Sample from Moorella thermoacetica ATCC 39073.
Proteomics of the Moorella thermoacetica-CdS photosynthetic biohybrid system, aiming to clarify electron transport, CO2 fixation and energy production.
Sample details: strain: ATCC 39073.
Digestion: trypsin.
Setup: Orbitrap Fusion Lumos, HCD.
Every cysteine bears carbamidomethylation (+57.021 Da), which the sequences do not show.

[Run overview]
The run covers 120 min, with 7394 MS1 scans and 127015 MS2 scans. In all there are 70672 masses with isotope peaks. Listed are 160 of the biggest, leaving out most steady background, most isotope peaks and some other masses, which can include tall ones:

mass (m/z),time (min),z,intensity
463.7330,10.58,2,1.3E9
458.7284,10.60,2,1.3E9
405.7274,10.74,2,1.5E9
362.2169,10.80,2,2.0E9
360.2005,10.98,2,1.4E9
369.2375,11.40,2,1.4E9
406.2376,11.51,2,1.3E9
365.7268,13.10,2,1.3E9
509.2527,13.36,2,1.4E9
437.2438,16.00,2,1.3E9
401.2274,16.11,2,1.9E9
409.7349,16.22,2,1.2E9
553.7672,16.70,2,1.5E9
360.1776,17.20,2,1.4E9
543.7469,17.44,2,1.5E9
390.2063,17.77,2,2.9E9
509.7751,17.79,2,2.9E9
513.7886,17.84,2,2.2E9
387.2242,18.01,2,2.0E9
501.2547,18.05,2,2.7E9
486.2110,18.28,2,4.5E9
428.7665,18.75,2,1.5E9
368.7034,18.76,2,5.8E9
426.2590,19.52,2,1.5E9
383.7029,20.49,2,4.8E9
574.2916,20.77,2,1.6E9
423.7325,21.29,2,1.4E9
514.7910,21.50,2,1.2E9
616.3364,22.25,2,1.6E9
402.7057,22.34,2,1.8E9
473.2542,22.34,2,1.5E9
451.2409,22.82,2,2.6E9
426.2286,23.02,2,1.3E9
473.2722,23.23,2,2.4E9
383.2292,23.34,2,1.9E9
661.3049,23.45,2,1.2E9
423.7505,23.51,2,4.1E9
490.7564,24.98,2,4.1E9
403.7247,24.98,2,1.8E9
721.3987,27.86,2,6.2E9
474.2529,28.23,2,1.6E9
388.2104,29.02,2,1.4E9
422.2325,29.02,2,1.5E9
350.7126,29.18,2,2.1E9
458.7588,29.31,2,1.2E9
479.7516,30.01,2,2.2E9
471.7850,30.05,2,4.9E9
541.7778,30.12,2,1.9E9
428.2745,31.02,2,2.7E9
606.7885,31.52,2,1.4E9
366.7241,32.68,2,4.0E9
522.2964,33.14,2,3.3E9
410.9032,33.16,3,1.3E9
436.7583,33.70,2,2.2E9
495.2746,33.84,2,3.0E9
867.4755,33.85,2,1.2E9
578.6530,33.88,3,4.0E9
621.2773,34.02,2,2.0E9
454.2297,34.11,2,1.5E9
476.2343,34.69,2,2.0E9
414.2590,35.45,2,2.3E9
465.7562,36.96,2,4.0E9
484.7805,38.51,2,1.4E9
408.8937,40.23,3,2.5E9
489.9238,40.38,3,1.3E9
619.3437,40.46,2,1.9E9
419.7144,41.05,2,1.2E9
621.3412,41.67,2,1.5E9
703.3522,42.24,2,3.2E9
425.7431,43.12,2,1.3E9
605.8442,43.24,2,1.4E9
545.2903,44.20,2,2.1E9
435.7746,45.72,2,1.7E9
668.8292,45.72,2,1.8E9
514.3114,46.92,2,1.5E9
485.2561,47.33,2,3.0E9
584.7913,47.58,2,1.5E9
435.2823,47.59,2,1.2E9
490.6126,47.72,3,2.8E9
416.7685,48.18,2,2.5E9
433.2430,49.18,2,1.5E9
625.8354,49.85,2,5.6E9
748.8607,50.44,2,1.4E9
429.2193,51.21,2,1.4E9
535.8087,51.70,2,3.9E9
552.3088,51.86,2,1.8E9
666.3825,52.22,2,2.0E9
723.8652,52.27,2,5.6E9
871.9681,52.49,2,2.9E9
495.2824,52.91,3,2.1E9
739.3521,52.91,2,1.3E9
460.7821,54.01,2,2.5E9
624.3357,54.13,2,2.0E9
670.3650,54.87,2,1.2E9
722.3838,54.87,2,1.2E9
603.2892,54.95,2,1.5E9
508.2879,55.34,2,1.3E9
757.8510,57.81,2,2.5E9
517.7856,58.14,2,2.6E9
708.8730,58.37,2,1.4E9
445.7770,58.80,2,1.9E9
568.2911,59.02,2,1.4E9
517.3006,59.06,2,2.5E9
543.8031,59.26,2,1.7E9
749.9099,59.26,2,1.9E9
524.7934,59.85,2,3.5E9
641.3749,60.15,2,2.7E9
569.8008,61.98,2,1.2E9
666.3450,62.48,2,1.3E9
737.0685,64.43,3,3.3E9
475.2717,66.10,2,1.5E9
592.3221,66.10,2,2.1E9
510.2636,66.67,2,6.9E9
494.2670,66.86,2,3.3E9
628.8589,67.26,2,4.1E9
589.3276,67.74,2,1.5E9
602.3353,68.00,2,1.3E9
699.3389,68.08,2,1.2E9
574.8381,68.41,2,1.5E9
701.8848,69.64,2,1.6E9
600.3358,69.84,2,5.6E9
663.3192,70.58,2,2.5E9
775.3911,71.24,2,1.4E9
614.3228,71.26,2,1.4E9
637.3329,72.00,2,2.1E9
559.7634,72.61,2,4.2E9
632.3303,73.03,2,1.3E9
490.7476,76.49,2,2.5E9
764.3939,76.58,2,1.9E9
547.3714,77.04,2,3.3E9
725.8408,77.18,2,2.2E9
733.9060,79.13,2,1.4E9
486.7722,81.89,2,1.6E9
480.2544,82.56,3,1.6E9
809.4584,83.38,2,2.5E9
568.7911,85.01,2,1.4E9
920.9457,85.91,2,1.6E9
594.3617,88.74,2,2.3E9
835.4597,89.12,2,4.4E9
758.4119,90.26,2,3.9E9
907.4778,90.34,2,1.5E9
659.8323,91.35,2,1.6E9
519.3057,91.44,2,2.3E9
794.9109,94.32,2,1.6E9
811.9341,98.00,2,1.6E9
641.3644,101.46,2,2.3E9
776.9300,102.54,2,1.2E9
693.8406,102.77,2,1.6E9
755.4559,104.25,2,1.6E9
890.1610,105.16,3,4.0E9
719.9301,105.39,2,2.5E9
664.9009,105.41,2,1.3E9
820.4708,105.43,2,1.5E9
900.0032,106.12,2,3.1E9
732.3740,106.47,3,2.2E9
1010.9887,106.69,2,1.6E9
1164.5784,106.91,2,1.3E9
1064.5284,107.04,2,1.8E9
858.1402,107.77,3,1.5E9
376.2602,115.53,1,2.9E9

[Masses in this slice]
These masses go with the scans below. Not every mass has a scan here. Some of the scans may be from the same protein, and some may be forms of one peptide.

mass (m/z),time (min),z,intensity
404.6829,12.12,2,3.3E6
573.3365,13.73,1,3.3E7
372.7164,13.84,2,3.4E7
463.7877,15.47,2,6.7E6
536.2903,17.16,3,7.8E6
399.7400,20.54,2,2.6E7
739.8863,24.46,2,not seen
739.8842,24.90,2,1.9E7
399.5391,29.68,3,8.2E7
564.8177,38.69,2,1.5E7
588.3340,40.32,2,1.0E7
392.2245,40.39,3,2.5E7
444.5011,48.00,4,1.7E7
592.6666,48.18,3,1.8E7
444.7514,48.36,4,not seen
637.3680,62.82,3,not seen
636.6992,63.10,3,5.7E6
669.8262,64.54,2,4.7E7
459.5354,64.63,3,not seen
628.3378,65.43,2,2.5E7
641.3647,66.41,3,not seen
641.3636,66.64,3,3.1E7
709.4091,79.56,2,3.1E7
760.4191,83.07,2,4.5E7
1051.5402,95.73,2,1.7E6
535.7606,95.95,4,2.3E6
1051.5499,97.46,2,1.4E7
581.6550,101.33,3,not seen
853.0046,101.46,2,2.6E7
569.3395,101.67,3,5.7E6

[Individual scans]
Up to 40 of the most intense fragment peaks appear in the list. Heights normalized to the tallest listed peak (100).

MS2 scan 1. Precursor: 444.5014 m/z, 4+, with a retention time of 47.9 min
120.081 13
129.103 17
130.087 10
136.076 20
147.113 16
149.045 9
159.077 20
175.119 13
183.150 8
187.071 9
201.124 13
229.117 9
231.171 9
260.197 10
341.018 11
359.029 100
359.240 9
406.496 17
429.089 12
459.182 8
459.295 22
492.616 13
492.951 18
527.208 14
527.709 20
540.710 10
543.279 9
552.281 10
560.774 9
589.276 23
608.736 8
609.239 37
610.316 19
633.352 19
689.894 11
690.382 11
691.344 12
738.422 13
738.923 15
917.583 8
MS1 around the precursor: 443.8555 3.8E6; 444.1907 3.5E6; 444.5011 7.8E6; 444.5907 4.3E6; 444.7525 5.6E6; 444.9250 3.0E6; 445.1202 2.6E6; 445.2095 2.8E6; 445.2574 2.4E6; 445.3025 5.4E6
Ions assigned: y1-H2O 129.10, y1-NH3 130.09, y1 147.11, a2 201.12, b2 229.12, y2 260.20, y13+++ 492.62, y13+++ isotope 492.95, b10-NH3++ 543.28, y11++ 633.35, y12++ 689.89, y13++ 738.42, y13++ isotope 738.92
Putative IDs:
1) LDAPLHRPDSVNSLLK (90%)
From: Spore germination protein-like protein (Moth_2506, Q2RFK1)

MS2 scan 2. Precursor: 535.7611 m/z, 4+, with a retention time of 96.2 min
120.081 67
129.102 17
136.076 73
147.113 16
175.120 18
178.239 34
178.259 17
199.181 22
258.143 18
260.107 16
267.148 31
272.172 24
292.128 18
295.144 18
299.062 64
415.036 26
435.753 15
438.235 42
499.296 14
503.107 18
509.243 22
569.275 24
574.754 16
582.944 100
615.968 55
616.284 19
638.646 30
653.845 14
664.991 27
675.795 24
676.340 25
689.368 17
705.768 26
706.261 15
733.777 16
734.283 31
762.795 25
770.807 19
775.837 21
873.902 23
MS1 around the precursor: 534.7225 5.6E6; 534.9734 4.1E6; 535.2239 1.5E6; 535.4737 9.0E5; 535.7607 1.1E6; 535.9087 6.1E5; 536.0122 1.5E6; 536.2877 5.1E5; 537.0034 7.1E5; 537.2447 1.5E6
Ions assigned: Imm-F 120.08, y1 175.12, a2 267.15, y2 272.17, b2 295.14, y4 499.30, y11++ 574.75, y13++ 675.80, y15++ 775.84, y17++ 873.90
Putative IDs:
1) FFVPVTVAMPPGSSADNLPR with a calcium ion in place of two protons (+37.947 Da) (unlocalised) (40%)
From: Spore germination protein-like protein (Moth_2506, Q2RFK1), if the peptide is right

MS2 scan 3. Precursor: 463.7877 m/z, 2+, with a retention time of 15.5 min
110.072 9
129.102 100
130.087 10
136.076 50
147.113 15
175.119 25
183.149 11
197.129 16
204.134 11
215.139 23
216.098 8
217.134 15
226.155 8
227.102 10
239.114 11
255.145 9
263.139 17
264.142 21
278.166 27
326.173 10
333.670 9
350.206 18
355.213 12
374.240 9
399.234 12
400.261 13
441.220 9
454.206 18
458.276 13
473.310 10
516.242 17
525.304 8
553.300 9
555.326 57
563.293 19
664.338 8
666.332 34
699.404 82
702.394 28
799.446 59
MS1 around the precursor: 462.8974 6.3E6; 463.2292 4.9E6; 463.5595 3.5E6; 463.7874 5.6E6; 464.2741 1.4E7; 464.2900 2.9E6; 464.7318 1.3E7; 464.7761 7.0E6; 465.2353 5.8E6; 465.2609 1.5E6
Ions assigned: y1-H2O 129.10, y1-NH3 130.09, y1 147.11, y7++ 350.21, y4 374.24, y5 473.31, y7 699.40
Putative IDs:
1) KVPEVAGVK (99%)
From: Spore germination protein-like protein (Moth_2506, Q2RFK1)

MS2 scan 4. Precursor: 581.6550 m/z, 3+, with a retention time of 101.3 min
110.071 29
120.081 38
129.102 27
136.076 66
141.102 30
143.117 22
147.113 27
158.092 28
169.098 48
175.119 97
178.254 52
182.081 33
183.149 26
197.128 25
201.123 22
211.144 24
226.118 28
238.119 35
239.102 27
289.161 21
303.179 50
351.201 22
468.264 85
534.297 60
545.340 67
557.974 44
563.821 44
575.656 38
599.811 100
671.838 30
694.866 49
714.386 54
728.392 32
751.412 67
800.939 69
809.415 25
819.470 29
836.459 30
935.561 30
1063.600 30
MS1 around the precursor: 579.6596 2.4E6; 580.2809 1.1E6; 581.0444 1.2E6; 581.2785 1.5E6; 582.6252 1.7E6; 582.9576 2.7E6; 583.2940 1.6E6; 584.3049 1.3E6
Ions assigned: y1-NH3 158.09, y1 175.12, int(AGP) 226.12, y16+++ 534.30, y5 545.34, y17+++ 557.97, parent-H2O+++ 575.66, y14++ 694.87, y15++ 751.41, y16++ 800.94, y17++ 836.46
Putative IDs:
1) AAVLALLAGPPADSGLIR with a calcium ion in place of two protons (+37.947 Da) (unlocalised) (40%)
From: Spore germination protein-like protein (Moth_2506, Q2RFK1), if the peptide is right

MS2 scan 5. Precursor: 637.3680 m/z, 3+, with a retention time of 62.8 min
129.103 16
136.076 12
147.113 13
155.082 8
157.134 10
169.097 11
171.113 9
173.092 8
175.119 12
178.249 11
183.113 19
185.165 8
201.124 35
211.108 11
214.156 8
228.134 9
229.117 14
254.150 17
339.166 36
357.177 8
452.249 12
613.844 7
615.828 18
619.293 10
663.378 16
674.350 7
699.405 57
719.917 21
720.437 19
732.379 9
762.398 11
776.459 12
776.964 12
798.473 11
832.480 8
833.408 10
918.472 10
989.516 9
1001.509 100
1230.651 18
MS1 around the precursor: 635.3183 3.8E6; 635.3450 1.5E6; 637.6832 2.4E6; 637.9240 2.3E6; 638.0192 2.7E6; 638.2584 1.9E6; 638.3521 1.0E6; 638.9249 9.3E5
Ions assigned: y1-H2O 129.10, y1 147.11, a2 201.12, b2-H2O 211.11, int(VAG) 228.13, b2 229.12, b3-H2O 339.17, b3 357.18, b4-H2O 452.25, y12++ 613.84, y13++ 663.38, y7 699.41, y14++ 719.92, y15++ 776.46, y15++ isotope 776.96, y8 798.47
Putative IDs:
1) EVQILVEGNKVPEVAGVK with an M+2 precursor (90%)
From: Spore germination protein-like protein (Moth_2506, Q2RFK1)

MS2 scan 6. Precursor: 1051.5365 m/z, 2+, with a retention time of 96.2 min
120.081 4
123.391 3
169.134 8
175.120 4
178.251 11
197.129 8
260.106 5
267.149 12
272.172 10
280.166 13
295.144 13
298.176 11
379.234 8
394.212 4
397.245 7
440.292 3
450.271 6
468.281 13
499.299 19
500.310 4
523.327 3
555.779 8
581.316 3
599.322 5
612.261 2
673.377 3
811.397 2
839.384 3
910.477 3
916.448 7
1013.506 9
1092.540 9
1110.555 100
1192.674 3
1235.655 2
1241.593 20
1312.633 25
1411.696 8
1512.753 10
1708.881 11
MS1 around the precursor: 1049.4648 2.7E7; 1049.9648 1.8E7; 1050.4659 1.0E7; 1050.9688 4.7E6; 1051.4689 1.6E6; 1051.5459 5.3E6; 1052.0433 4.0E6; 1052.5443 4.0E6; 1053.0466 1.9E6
Ions assigned: Imm-F 120.08, int(VP-CO) 169.13, y1 175.12, int(VP) 197.13, a2 267.15, y2 272.17, int(PVT-H2O) 280.17, b2 295.14, int(PVT) 298.18, b3 394.21, int(VPVT) 397.25, int(PVTVA) 468.28, y4 499.30, y11++ 555.78, int(PVTVAM) 599.32, b6-H2O 673.38, y9 916.45, y10 1013.51, y11-H2O 1092.54, y11 1110.56, y12 1241.59, y13 1312.63, y14 1411.70, y15 1512.75, y17 1708.88
Putative IDs:
1) FFVPVTVAMPPGSSADNLPR (90%)
From: Spore germination protein-like protein (Moth_2506, Q2RFK1)

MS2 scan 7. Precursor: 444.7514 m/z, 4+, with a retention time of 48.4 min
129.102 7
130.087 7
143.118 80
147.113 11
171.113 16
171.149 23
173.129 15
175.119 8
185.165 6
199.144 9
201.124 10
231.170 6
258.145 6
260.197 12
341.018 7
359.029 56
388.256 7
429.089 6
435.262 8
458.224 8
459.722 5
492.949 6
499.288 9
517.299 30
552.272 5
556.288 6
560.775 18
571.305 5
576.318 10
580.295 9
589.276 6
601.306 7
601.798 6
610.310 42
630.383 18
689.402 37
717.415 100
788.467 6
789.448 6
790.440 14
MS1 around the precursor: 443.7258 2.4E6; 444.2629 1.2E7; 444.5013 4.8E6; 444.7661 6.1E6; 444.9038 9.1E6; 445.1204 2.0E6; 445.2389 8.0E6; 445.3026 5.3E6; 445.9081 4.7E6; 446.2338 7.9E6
Ions assigned: y1-H2O 129.10, y1-NH3 130.09, y1 147.11, a2 201.12, y2 260.20, y5-H2O 499.29, y5 517.30, y6 630.38
Putative IDs:
1) IDALYELVTQIAGELK (85%)

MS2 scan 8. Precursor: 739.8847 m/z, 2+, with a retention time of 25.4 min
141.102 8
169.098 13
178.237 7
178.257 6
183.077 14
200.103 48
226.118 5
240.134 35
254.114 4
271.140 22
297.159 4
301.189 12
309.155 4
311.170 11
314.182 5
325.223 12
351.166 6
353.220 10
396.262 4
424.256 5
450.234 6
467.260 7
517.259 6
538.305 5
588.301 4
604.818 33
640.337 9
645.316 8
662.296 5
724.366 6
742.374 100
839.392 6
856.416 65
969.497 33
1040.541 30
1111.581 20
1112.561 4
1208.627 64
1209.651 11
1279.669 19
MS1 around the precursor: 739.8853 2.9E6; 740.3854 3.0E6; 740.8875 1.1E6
Ions assigned: int(AP-CO) 141.10, int(AP) 169.10, b2-NH3 183.08, b2 200.10, int(PGA) 226.12, int(APA) 240.13, b3-NH3 254.11, b3 271.14, int(QAP) 297.16, y3 301.19, int(APAA) 311.17, b4-NH3 351.17, int(PAAI) 353.22, int(PAAIN) 467.26, y5 517.26, y6 588.30, y13++ 604.82, y14++ 640.34, y7 645.32, y8-H2O 724.37, y8 742.37, y9-NH3 839.39, y9 856.42, y10 969.50, y11 1040.54, y12 1111.58, y13 1208.63, y14 1279.67
Putative IDs:
1) AQAPAAINPGASEGPK (99%)
From: Spore germination protein-like protein (Moth_2506, Q2RFK1)

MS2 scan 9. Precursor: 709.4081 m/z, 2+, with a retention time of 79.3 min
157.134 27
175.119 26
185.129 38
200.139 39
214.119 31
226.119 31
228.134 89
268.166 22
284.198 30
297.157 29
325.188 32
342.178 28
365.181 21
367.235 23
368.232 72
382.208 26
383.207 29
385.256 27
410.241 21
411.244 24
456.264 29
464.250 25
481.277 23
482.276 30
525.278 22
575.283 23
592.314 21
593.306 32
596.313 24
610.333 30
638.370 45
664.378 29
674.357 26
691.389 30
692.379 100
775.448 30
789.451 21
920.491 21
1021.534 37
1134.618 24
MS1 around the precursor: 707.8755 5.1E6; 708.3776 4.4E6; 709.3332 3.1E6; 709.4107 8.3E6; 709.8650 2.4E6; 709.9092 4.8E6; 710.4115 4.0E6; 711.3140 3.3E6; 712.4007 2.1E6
Ions assigned: a2 157.13, b2 185.13, b3 284.20, y7 789.45, y8 920.49, y9 1021.53, y10 1134.62
Putative IDs:
1) ALVLTMTNLTNVK (90%)
From: Spore germination protein-like protein (Moth_2506, Q2RFK1)

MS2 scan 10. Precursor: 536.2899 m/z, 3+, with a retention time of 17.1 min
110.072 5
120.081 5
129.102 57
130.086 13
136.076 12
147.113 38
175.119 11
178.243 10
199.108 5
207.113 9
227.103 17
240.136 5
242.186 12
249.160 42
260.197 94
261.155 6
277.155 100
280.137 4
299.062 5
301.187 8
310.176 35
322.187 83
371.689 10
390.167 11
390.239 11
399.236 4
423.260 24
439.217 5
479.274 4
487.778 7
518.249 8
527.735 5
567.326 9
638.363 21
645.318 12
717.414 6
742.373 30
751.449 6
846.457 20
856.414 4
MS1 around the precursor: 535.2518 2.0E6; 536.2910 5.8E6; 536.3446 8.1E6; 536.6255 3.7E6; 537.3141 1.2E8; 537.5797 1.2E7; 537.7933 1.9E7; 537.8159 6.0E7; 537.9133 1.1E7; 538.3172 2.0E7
Relative to scan 8, this peptide measures about 128.09 Da heavier. The peaks in common include that scan's y3, y7, y8 and y9. Shifted by that mass: that scan's b3 to 399.24 (b4 here).
Ions assigned: y1-H2O 129.10, y1-NH3 130.09, y1 147.11, b5-NH3++ 240.14, y3 301.19, y8++ 371.69, b4 399.24, b6 567.33, b7 638.36, y7 645.32, y8 742.37, b8 751.45, y9 856.41
Putative IDs:
1) KAQAPAAINPGASEGPK (99%)
From: Spore germination protein-like protein (Moth_2506, Q2RFK1)

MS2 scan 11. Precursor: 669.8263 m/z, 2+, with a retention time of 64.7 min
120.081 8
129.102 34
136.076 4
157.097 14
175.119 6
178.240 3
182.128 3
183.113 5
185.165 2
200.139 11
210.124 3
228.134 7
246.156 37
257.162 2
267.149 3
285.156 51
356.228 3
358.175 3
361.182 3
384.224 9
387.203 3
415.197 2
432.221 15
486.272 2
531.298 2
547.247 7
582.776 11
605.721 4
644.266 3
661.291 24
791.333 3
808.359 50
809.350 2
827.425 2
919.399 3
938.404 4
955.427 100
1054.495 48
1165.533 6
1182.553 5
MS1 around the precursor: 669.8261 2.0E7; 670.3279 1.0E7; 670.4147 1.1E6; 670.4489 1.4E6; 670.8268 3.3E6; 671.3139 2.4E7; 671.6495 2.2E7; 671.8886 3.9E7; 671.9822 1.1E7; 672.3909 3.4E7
Ions assigned: Imm-F 120.08, a2 129.10, b2 157.10, y1 175.12, int(VQ-CO) 200.14, int(VQ) 228.13, y2 246.16, a3 257.16, b3-H2O 267.15, b3 285.16, a4 356.23, y3 361.18, b4 384.22, y4-NH3 415.20, y4 432.22, b5 531.30, y5 547.25, y10-H2O++ 582.78, y6-NH3 644.27, y6 661.29, y7-NH3 791.33, y7 808.36, y8-NH3 938.40, y8 955.43, y9 1054.50, y10-NH3 1165.53, y10 1182.55
Putative IDs:
1) GVQVFFNDADAR (99%)
From: Spore germination protein-like protein (Moth_2506, Q2RFK1)

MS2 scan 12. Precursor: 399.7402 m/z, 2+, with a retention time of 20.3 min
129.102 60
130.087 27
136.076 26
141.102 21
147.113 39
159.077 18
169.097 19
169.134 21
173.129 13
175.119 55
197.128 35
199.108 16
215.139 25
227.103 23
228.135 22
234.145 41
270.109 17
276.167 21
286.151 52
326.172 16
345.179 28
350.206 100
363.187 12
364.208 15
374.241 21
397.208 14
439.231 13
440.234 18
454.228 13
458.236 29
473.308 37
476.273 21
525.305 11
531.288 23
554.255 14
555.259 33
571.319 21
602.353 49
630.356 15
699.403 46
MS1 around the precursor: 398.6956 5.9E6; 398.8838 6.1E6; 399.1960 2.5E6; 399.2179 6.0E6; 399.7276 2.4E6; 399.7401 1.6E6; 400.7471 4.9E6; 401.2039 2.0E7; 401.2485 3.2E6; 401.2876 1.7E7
Against scan 3, the neutral mass is about 128.09 Da lighter. The peaks in common include scan 3's y1, y4, y5, y7 and y7++.
Ions assigned: y1-H2O 129.10, y1-NH3 130.09, y1 147.11, a2 169.13, b2 197.13, int(VAG) 228.14, b3 326.17, y7++ 350.21, y4 374.24, int(PEVA) 397.21, int(PEVAG) 454.23, y5 473.31, y6 602.35, y7 699.40
Putative IDs:
1) VPEVAGVK (99%)
From: Spore germination protein-like protein (Moth_2506, Q2RFK1)

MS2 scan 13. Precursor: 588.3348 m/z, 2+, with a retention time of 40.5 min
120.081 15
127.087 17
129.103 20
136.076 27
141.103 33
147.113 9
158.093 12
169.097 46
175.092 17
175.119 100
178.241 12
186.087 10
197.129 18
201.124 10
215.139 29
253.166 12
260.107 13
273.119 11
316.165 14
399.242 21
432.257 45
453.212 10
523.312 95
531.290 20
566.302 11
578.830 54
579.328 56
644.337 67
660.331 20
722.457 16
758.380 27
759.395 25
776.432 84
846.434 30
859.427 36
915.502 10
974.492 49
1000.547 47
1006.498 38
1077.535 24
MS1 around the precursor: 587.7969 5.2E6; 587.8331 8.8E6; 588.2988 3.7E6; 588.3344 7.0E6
Ions assigned: Imm-Y 136.08, y1-NH3 158.09, y1 175.12, a2 215.14, y2-NH3 273.12, y3 453.21, y8++ 523.31, parent-H2O++ 578.83, parent-H2O++ isotope 579.33, b6 722.46, y6 776.43, y7-NH3 915.50, b8 1000.55
Putative IDs:
1) EIRPLLYDR with an M+1 precursor (99%)
From: Spore germination protein-like protein (Moth_2506, Q2RFK1)

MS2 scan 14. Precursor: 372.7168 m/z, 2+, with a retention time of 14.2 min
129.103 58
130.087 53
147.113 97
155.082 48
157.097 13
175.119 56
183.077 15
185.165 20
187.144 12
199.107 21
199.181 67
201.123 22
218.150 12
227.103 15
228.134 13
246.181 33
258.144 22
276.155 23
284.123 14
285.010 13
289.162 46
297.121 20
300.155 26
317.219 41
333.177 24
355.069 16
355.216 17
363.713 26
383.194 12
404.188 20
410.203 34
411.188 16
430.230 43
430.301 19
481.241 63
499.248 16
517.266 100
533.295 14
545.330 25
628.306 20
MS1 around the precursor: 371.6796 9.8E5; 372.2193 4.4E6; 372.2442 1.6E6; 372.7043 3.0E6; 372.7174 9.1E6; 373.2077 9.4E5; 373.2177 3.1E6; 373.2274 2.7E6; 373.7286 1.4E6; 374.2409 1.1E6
Ions assigned: y1-H2O 129.10, y1-NH3 130.09, y1 147.11, b2-NH3 183.08, y2 246.18, b3-H2O 297.12, int(ADL) 300.16, y3 317.22, parent-H2O++ 363.71, b4-H2O 410.20, b4-NH3 411.19, y4 430.30, b5-H2O 481.24, b5 499.25, y5 545.33
Putative IDs:
1) QADLAVK (99%)
From: Spore germination protein-like protein (Moth_2506, Q2RFK1)

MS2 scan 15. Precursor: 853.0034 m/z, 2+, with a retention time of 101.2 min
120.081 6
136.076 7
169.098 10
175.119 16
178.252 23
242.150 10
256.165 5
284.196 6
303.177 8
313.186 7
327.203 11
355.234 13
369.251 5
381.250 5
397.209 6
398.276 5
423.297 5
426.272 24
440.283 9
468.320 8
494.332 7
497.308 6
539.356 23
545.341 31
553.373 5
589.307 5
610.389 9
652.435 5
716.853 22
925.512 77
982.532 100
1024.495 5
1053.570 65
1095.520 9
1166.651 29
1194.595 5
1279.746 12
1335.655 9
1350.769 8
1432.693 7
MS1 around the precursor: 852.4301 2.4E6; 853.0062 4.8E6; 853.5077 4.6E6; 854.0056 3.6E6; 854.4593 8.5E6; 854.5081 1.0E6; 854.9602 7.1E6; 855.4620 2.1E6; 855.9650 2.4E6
Ions assigned: int(PA) 169.10, y1 175.12, b3 242.15, int(AVL) 284.20, b4 355.23, int(ALLA) 369.25, a5 398.28, b5 426.27, b6 539.36, y5 545.34, b7 652.44, y9 925.51, y10 982.53, y11 1053.57, y12 1166.65, y13 1279.75, y14 1350.77
Putative IDs:
1) AAVLALLAGPPADSGLIR (99%)
From: Spore germination protein-like protein (Moth_2506, Q2RFK1)

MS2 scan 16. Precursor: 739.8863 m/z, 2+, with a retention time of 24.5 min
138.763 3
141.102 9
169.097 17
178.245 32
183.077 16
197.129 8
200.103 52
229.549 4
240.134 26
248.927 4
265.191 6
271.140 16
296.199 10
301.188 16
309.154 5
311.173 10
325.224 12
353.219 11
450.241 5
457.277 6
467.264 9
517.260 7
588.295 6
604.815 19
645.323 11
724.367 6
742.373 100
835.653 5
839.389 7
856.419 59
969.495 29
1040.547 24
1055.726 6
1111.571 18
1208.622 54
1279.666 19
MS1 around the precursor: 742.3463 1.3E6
The same precursor as scan 8. Shared peaks include that scan's y8, y9, y10, y11, y12, y13, y13++ and y14.
Ions assigned: int(AP-CO) 141.10, int(AP) 169.10, b2-NH3 183.08, b2 200.10, int(APA) 240.13, b3 271.14, y3 301.19, int(APAA) 311.17, int(PAAI) 353.22, int(PAAIN) 467.26, y5 517.26, y6 588.30, y13++ 604.82, y7 645.32, y8-H2O 724.37, y8 742.37, y9-NH3 839.39, y9 856.42, y10 969.50, y11 1040.55, y12 1111.57, y13 1208.62, y14 1279.67
Putative IDs:
1) AQAPAAINPGASEGPK (99%)
From: Spore germination protein-like protein (Moth_2506, Q2RFK1)

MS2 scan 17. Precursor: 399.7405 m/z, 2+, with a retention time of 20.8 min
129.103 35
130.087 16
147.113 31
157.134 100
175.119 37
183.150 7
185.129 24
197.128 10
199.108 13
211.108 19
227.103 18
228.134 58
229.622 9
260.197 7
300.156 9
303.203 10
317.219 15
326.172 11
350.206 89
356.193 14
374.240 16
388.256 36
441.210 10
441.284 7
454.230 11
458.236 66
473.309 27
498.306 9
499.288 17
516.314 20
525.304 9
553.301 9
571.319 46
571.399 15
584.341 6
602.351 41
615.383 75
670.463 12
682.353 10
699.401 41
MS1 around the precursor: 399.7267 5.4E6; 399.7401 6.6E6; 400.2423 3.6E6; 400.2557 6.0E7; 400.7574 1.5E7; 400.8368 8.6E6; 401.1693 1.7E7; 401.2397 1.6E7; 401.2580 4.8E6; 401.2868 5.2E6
Same precursor as scan 12 and at about the same time. The peaks in common include scan 12's b2, b3, y1, y4, y5, y6, y7 and y7++.
Ions assigned: y1-H2O 129.10, y1-NH3 130.09, y1 147.11, b2 197.13, int(VAG) 228.13, int(EVA) 300.16, y3 303.20, b3 326.17, y7++ 350.21, y4 374.24, int(PEVAG) 454.23, y5 473.31, a6 525.30, b6 553.30, y6-H2O 584.34, y6 602.35, y7 699.40
Putative IDs:
1) VPEVAGVK (99%)
From: Spore germination protein-like protein (Moth_2506, Q2RFK1)
Probable second peptide in the scan: AIVQAGIK, 2+, precursor 400.26. Ions: b2 185.13, y2 260.20, y3 317.22, y4 388.26, y5 516.31, y6 615.38

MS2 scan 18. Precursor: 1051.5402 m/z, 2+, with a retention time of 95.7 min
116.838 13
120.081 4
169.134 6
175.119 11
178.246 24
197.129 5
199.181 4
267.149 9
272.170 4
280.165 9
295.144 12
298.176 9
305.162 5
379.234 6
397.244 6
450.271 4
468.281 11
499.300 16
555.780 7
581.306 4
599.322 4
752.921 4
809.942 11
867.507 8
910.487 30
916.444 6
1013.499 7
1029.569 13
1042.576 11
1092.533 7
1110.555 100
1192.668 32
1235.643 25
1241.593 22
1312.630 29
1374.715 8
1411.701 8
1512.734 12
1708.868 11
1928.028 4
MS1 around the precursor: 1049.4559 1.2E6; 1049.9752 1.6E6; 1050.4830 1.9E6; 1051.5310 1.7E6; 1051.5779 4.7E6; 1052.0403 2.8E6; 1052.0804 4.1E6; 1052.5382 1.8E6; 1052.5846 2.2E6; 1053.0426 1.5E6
Same precursor as scan 6. The peaks in common include that scan's y10, y11, y11++, y12, y13, y14, y15 and y17.
Ions assigned: Imm-F 120.08, int(VP-CO) 169.13, y1 175.12, int(VP) 197.13, a2 267.15, y2 272.17, int(PVT-H2O) 280.17, b2 295.14, int(PVT) 298.18, int(VPVT) 397.24, int(PVTVA) 468.28, y4 499.30, y11++ 555.78, int(PVTVAM) 599.32, y9 916.44, y10 1013.50, y11-H2O 1092.53, y11 1110.56, y12 1241.59, y13 1312.63, y14 1411.70, y15 1512.73, y17 1708.87
Putative IDs:
1) FFVPVTVAMPPGSSADNLPR (99%)
From: Spore germination protein-like protein (Moth_2506, Q2RFK1)

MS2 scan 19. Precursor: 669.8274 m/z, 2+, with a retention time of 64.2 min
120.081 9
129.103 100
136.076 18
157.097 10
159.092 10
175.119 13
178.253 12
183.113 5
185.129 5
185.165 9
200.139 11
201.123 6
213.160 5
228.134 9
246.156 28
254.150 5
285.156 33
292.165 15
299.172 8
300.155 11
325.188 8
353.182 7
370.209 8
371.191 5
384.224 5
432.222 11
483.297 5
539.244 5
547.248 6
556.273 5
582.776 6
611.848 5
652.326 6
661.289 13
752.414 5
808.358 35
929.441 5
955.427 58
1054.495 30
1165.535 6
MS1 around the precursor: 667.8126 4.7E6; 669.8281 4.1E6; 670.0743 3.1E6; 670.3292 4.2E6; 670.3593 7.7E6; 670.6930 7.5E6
The same precursor as scan 11 and at about the same time. Recurring here: that scan's y1, y2, y4, y5, y6, y7, y8 and y9.
Ions assigned: Imm-F 120.08, a2 129.10, b2 157.10, y1 175.12, int(VQ-CO) 200.14, int(VQ) 228.13, y2 246.16, b3 285.16, b4 384.22, y4 432.22, y5 547.25, y10-H2O++ 582.78, y6 661.29, y7 808.36, y8 955.43, y9 1054.50, y10-NH3 1165.54
Putative IDs:
1) GVQVFFNDADAR (99%)
From: Spore germination protein-like protein (Moth_2506, Q2RFK1)

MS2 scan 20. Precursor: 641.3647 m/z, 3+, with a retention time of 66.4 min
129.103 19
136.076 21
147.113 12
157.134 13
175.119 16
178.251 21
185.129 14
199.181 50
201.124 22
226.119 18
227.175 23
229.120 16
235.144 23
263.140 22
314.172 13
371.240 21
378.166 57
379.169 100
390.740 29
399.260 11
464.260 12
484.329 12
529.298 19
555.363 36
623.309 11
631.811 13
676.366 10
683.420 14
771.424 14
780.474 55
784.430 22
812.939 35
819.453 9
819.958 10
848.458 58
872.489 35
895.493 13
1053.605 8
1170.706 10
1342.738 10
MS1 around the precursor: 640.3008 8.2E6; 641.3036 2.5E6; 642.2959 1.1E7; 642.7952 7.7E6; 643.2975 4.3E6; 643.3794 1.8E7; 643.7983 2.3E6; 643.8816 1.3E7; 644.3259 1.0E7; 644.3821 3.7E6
Ions assigned: y1-H2O 129.10, y1 147.11, a2 199.18, int(AGP) 226.12, b2 227.18, y5 529.30, y6 676.37, y15++ 784.43, y16++ 812.94, y17++ 848.46, y8 872.49, y13 1342.74
Putative IDs:
1) LLAGPQGDGLKPVFPEGVK (99%)
From: Spore germination protein-like protein (Moth_2506, Q2RFK1)

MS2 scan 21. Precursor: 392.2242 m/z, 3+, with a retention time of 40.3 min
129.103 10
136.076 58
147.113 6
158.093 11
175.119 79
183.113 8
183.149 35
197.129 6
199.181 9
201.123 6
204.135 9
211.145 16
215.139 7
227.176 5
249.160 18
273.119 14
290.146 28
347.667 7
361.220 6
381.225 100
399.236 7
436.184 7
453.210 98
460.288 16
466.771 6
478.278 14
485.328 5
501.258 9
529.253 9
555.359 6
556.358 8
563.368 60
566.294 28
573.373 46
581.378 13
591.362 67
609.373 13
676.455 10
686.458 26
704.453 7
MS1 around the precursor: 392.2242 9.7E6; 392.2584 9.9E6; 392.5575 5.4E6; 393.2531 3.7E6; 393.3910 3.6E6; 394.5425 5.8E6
Ions assigned: Imm-Y 136.08, y1-NH3 158.09, y1 175.12, int(PL-CO) 183.15, int(LL-CO) 199.18, int(PL) 211.15, a2 215.14, int(LL) 227.18, y2-NH3 273.12, y2 290.15, b3-H2O 381.23, b3 399.24, y3-NH3 436.18, y3 453.21, y7++ 466.77, b4-H2O 478.28, y4 566.29, a5 581.38, b5-H2O 591.36, b5 609.37, b6-H2O 704.45
Putative IDs:
1) EIRPLLYDR (99%)
From: Spore germination protein-like protein (Moth_2506, Q2RFK1)

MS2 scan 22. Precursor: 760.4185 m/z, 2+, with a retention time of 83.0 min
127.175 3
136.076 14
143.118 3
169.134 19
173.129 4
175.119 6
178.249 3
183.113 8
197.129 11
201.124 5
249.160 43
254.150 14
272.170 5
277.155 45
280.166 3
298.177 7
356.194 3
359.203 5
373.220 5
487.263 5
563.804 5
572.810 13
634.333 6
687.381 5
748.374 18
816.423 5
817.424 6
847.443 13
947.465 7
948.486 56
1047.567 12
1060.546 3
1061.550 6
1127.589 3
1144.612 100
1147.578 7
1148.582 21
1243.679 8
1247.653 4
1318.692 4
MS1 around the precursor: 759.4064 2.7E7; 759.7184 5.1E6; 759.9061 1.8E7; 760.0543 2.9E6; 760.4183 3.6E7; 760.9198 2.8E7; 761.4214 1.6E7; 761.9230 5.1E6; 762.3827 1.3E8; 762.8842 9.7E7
Ions assigned: Imm-Y 136.08, int(VP-CO) 169.13, y1 175.12, int(VP) 197.13, a2 249.16, b2 277.16, int(PVT-H2O) 280.17, int(PVT) 298.18, y3-NH3 356.19, y3 373.22, y4 487.26, y10-H2O++ 563.80, y10++ 572.81, y5 634.33, y6 748.37, y7 847.44, y8 948.49, y9 1047.57, y10-NH3 1127.59, y10 1144.61, y11 1243.68
Putative IDs:
1) YLVPVTVNFNPTR (99%)
From: Spore germination protein-like protein (Moth_2506, Q2RFK1)
Probable second peptide in the scan: VTAVSLMESQLSPR, 2+, precursor 759.40. Ions: b2 201.12, y2 272.17, y3 359.20, y6 687.38, y7 816.42, y8 947.47, y9 1060.55, y10 1147.58

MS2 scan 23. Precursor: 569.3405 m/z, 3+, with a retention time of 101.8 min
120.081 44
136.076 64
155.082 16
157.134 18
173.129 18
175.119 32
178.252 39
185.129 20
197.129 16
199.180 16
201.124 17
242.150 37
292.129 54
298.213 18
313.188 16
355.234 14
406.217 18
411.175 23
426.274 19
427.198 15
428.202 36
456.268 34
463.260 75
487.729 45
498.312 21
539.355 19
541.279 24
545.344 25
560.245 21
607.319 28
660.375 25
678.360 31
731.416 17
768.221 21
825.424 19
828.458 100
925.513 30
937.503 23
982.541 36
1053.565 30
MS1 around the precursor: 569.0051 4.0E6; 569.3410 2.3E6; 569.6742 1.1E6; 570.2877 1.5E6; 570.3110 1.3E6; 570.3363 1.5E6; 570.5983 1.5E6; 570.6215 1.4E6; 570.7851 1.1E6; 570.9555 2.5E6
Ions assigned: int(GP) 155.08, int(LA-CO) 157.13, y1 175.12, int(LA) 185.13, b3 242.15, int(LAL) 298.21, b4 355.23, y8-NH3++ 406.22, b5 426.27, y9++ 463.26, b6 539.36, y5 545.34, y6 660.38, y7 731.42, y8 828.46, y9 925.51, y10 982.54, y11 1053.57
Putative IDs:
1) AAVLALLAGPPADSGLIR with an M+1 precursor (99%)
From: Spore germination protein-like protein (Moth_2506, Q2RFK1)

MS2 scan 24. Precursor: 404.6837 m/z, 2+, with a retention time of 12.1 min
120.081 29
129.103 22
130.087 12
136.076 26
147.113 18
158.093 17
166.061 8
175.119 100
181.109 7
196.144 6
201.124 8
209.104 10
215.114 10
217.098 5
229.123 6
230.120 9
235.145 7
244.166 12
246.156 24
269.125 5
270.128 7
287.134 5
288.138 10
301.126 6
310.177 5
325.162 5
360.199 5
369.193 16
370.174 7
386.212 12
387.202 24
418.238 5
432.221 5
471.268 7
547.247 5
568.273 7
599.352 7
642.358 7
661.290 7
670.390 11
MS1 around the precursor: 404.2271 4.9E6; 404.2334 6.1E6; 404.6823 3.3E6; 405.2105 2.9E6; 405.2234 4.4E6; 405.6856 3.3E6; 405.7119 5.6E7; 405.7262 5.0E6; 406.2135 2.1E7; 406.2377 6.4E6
Compared with scan 11, the neutral mass is about 530.29 Da lighter. Shared peaks include scan 11's y1, y2, y4, y5 and y6.
Ions assigned: Imm-F 120.08, y1-NH3 158.09, y1 175.12, y2 246.16, y4 432.22, y5 547.25, y6 661.29
Putative IDs:
1) FNDADAR (98%)
From: Spore germination protein-like protein (Moth_2506, Q2RFK1)

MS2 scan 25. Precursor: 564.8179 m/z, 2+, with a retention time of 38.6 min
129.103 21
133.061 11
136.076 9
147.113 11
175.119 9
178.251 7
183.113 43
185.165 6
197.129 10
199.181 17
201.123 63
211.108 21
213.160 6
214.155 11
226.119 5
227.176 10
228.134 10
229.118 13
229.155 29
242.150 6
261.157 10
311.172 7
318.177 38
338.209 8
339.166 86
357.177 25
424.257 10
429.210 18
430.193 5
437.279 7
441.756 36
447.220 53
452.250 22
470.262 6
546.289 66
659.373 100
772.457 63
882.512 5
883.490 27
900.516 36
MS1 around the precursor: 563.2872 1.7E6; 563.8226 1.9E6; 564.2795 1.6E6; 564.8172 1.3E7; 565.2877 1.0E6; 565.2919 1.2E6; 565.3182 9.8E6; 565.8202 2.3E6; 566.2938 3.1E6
Ions assigned: y1-H2O 129.10, y1 147.11, int(LV-CO) 185.17, int(IL-CO) 199.18, a2 201.12, b2-H2O 211.11, int(LV) 213.16, int(QI-CO) 214.16, int(IL) 227.18, int(VQ) 228.13, b2 229.12, int(QI) 242.15, y2 261.16, y3 318.18, b3-H2O 339.17, b3 357.18, y4-H2O 429.21, y4-NH3 430.19, y8-H2O++ 441.76, y4 447.22, b4-H2O 452.25, b4 470.26, y5 546.29, y6 659.37, y7 772.46, y8-H2O 882.51, y8-NH3 883.49, y8 900.52
Putative IDs:
1) EVQILVEGNK (99%)
From: Spore germination protein-like protein (Moth_2506, Q2RFK1)

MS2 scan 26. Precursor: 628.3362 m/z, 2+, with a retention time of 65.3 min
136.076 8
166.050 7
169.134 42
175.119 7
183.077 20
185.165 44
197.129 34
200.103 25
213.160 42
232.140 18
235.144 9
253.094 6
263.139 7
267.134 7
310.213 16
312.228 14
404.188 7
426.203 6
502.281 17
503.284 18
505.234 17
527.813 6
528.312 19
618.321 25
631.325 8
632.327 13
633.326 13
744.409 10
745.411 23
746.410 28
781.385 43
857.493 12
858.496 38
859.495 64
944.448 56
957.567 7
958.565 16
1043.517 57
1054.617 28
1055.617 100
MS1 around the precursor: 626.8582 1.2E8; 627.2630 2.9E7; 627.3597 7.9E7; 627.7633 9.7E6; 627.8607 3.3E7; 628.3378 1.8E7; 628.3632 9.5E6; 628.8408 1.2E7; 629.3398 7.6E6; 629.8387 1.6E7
Ions assigned: Imm-Y 136.08, y1 175.12, a2 185.17, b2 213.16, y2 232.14, b3 312.23, y4 404.19, int(VYY) 426.20, y5 505.23, y6 618.32, y7 781.39, y8 944.45, y9 1043.52
Putative IDs:
1) VIVYYLTGDGR (99%)
From: Spore germination protein-like protein (Moth_2506, Q2RFK1)
Probable second peptide in the scan: AQPVLLEPVMR, 2+, precursor 626.86. Ions: b2 200.10, y4 502.28, y5 631.33, y6 744.41, y7 857.49

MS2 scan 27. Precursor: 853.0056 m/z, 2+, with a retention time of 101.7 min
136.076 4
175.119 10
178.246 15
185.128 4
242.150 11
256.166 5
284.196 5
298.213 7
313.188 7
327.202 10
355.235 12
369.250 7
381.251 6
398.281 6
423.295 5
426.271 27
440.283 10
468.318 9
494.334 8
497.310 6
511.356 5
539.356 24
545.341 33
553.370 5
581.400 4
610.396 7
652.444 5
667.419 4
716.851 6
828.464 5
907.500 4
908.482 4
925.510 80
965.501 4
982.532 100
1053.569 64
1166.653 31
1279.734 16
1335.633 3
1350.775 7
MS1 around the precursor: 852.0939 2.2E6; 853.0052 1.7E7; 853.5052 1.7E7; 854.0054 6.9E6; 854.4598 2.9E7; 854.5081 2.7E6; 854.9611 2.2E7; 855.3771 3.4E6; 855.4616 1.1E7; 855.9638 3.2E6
Same precursor as scan 15 and at about the same time. Shared peaks include scan 15's y1, y5, y9, y10, y11, y12, y13 and y14.
Ions assigned: y1 175.12, int(LA) 185.13, b3 242.15, int(AVL) 284.20, int(LAL) 298.21, b4 355.24, int(ALLA) 369.25, b5 426.27, b6 539.36, y5 545.34, b7 652.44, y8 828.46, y9-H2O 907.50, y9-NH3 908.48, y9 925.51, y10-NH3 965.50, y10 982.53, y11 1053.57, y12 1166.65, y13 1279.73, y14 1350.78
Putative IDs:
1) AAVLALLAGPPADSGLIR (99%)
From: Spore germination protein-like protein (Moth_2506, Q2RFK1)

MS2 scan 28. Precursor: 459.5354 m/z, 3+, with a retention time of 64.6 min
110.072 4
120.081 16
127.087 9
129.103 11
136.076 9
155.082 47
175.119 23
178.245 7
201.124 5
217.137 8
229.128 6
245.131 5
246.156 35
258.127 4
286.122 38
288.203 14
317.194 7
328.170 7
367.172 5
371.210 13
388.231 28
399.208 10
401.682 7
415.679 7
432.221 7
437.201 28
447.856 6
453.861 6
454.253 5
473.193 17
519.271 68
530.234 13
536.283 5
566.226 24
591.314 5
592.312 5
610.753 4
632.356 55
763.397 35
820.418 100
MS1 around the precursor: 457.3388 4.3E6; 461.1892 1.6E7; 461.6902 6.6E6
Ions assigned: Imm-F 120.08, a2 129.10, y1 175.12, y2-NH3 229.13, y2 246.16, y4 432.22, parent-NH3+++ 453.86, y10++ 610.75
Putative IDs:
1) GVQVFFNDADAR plus a calcium ion in place of two protons (+37.947 Da), site not determined (40%)
From: Spore germination protein-like protein (Moth_2506, Q2RFK1), if the peptide is right

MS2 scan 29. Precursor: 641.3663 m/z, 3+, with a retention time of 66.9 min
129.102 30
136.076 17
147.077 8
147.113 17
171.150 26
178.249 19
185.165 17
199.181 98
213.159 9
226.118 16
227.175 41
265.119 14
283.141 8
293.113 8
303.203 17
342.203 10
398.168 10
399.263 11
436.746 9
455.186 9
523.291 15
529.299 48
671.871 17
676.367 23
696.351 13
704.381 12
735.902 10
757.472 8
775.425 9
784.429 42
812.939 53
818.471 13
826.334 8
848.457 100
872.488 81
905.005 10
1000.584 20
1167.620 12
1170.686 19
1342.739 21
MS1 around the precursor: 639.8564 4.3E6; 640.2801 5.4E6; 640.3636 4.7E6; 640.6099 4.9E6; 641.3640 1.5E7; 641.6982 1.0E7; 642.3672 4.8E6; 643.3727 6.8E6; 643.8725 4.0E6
The same precursor as scan 20 and at about the same time. Shared peaks include that scan's y1, y5, y6, y8, y13, y15++, y16++ and y17++.
Ions assigned: y1-H2O 129.10, y1 147.11, a2 199.18, int(PQ) 226.12, b2 227.18, int(GPQ) 283.14, y3 303.20, int(PQGD) 398.17, y8++ 436.75, int(PQGDG) 455.19, y5 529.30, y13++ 671.87, y6 676.37, y14++ 735.90, y15++ 784.43, y16++ 812.94, y17++ 848.46, y8 872.49, y18++ 905.01, y9 1000.58, y11 1170.69, y13 1342.74
Putative IDs:
1) LLAGPQGDGLKPVFPEGVK (99%)
From: Spore germination protein-like protein (Moth_2506, Q2RFK1)

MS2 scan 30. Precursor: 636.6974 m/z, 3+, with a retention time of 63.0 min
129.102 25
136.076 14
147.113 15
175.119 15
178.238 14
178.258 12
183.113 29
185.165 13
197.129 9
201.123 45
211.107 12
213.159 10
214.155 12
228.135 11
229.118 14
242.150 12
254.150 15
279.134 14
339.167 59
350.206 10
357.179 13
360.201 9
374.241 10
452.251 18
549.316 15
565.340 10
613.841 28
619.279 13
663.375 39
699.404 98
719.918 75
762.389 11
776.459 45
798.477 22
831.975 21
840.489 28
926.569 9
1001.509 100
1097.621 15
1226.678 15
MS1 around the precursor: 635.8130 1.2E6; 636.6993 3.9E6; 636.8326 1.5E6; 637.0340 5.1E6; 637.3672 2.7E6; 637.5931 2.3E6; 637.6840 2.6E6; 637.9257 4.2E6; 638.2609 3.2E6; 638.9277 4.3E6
Compared with scan 25, this peptide measures about 779.45 Da heavier. Shared peaks include scan 25's b2, b3 and y1. Moved by the same mass: that scan's y4 to 1226.68 (y12 here).
Ions assigned: y1-H2O 129.10, y1 147.11, int(LV-CO) 185.17, int(VP) 197.13, a2 201.12, b2-H2O 211.11, int(LV) 213.16, int(QI-CO) 214.16, int(VQ) 228.14, b2 229.12, int(QI) 242.15, b3-H2O 339.17, y7++ 350.21, b3 357.18, y4 374.24, b4-H2O 452.25, y11++ 549.32, b5-H2O 565.34, y12++ 613.84, y13++ 663.38, y7 699.40, y14++ 719.92, y15++ 776.46, y8 798.48, y16-NH3++ 831.98, y16++ 840.49, y9 926.57, y12 1226.68
Putative IDs:
1) EVQILVEGNKVPEVAGVK (99%)
From: Spore germination protein-like protein (Moth_2506, Q2RFK1)

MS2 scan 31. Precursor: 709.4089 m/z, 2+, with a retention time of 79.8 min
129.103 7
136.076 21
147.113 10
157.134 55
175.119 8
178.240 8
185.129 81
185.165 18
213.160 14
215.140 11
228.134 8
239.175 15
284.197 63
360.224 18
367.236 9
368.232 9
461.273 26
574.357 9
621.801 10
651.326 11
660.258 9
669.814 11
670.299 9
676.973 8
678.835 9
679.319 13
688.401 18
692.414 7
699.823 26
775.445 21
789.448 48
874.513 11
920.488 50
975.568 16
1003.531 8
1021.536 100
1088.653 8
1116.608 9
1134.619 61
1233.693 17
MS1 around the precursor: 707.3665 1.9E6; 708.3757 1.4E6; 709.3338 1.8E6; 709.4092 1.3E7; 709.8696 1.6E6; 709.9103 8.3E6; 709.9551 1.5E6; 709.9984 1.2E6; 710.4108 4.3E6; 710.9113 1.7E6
Same precursor as scan 9. Shared peaks include that scan's b2, b3, y7, y8, y9 and y10.
Ions assigned: y1-H2O 129.10, y1 147.11, a2 157.13, b2 185.13, int(LV-CO) 185.17, int(LV) 213.16, int(LT) 215.14, int(NL) 228.13, b3 284.20, y3 360.22, y4 461.27, y5 574.36, y6 688.40, y7 789.45, y8 920.49, y9-H2O 1003.53, y9 1021.54, y10-H2O 1116.61, y10 1134.62, y11 1233.69
Putative IDs:
1) ALVLTMTNLTNVK (99%)
From: Spore germination protein-like protein (Moth_2506, Q2RFK1)

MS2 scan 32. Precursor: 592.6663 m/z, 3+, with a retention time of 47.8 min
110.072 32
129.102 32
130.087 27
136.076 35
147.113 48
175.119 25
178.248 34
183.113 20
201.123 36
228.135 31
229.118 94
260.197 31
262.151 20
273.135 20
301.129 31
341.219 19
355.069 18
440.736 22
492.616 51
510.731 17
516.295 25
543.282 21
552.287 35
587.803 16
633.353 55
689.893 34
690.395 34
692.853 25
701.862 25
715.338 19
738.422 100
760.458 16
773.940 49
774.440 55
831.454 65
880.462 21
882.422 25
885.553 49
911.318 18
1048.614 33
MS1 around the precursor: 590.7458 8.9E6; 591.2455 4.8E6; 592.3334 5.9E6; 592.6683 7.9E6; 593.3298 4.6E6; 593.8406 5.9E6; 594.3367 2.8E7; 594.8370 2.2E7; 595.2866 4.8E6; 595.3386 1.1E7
Ions assigned: Imm-H 110.07, y1-H2O 129.10, y1-NH3 130.09, y1 147.11, a2 201.12, b2 229.12, y2 260.20, y13+++ 492.62, y14+++ 516.30, y11++ 633.35, y12++ 689.89, y12++ isotope 690.40, b13-H2O++ 692.85, b13++ 701.86, y13++ 738.42, y7 760.46, y14++ 773.94, y14++ isotope 774.44, y15++ 831.45
Putative IDs:
1) LDAPLHRPDSVNSLLK with an M+1 precursor (99%)
From: Spore germination protein-like protein (Moth_2506, Q2RFK1)

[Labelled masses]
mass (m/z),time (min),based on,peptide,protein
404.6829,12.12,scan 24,FNDADAR,Spore germination protein-like protein (Q2RFK1)
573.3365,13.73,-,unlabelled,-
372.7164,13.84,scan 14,QADLAVK,Spore germination protein-like protein (Q2RFK1)
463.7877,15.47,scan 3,KVPEVAGVK,Spore germination protein-like protein (Q2RFK1)
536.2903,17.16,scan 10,KAQAPAAINPGASEGPK,Spore germination protein-like protein (Q2RFK1)
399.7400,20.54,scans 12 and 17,VPEVAGVK,Spore germination protein-like protein (Q2RFK1)
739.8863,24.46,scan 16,AQAPAAINPGASEGPK,Spore germination protein-like protein (Q2RFK1)
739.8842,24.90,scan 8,AQAPAAINPGASEGPK,Spore germination protein-like protein (Q2RFK1)
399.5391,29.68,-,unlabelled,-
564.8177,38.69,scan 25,EVQILVEGNK,Spore germination protein-like protein (Q2RFK1)
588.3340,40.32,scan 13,EIRPLLYDR with an M+1 precursor,Spore germination protein-like protein (Q2RFK1)
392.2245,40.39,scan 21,EIRPLLYDR,Spore germination protein-like protein (Q2RFK1)
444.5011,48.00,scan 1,LDAPLHRPDSVNSLLK,Spore germination protein-like protein (Q2RFK1)
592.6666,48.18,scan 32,LDAPLHRPDSVNSLLK with an M+1 precursor,Spore germination protein-like protein (Q2RFK1)
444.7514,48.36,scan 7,IDALYELVTQIAGELK,-
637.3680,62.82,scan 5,EVQILVEGNKVPEVAGVK with an M+2 precursor,Spore germination protein-like protein (Q2RFK1)
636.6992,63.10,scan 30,EVQILVEGNKVPEVAGVK,Spore germination protein-like protein (Q2RFK1)
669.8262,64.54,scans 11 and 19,GVQVFFNDADAR,Spore germination protein-like protein (Q2RFK1)
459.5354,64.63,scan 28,"GVQVFFNDADAR, carrying a calcium ion in place of two protons (+37.947 Da) at an undetermined site (only a guess)","Spore germination protein-like protein (Q2RFK1), if the peptide is right"
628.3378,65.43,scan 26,VIVYYLTGDGR,Spore germination protein-like protein (Q2RFK1)
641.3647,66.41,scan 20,LLAGPQGDGLKPVFPEGVK,Spore germination protein-like protein (Q2RFK1)
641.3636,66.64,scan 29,LLAGPQGDGLKPVFPEGVK,Spore germination protein-like protein (Q2RFK1)
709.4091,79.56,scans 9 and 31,ALVLTMTNLTNVK,Spore germination protein-like protein (Q2RFK1)
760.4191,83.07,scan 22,YLVPVTVNFNPTR,Spore germination protein-like protein (Q2RFK1)
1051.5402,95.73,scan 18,FFVPVTVAMPPGSSADNLPR,Spore germination protein-like protein (Q2RFK1)
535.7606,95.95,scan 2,FFVPVTVAMPPGSSADNLPR with a calcium ion in place of two protons (+37.947 Da) (unlocalised) (only a guess),"Spore germination protein-like protein (Q2RFK1), if the peptide is right"
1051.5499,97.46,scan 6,FFVPVTVAMPPGSSADNLPR,Spore germination protein-like protein (Q2RFK1)
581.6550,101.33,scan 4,AAVLALLAGPPADSGLIR + a calcium ion in place of two protons (+37.947 Da) (site open) (only a guess),"Spore germination protein-like protein (Q2RFK1), if the peptide is right"
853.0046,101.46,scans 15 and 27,AAVLALLAGPPADSGLIR,Spore germination protein-like protein (Q2RFK1)
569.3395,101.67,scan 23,AAVLALLAGPPADSGLIR with an M+1 precursor,Spore germination protein-like protein (Q2RFK1)

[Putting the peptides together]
- Scans 1, 3, 5, 6, 8, 9, 10, 11, 12, 13, 14, 15, 16, 17, 18, 19, 20, 21, 22, 23, 24, 25, 26, 27, 29, 30, 31 and 32: 17 peptides of Spore germination protein-like protein (Moth_2506, Q2RFK1). These scans cover residues 21-46, 51-74, 84-102, 131-184 and 190-239 of its 328 residues. Scans 2, 4 and 28 may belong here too.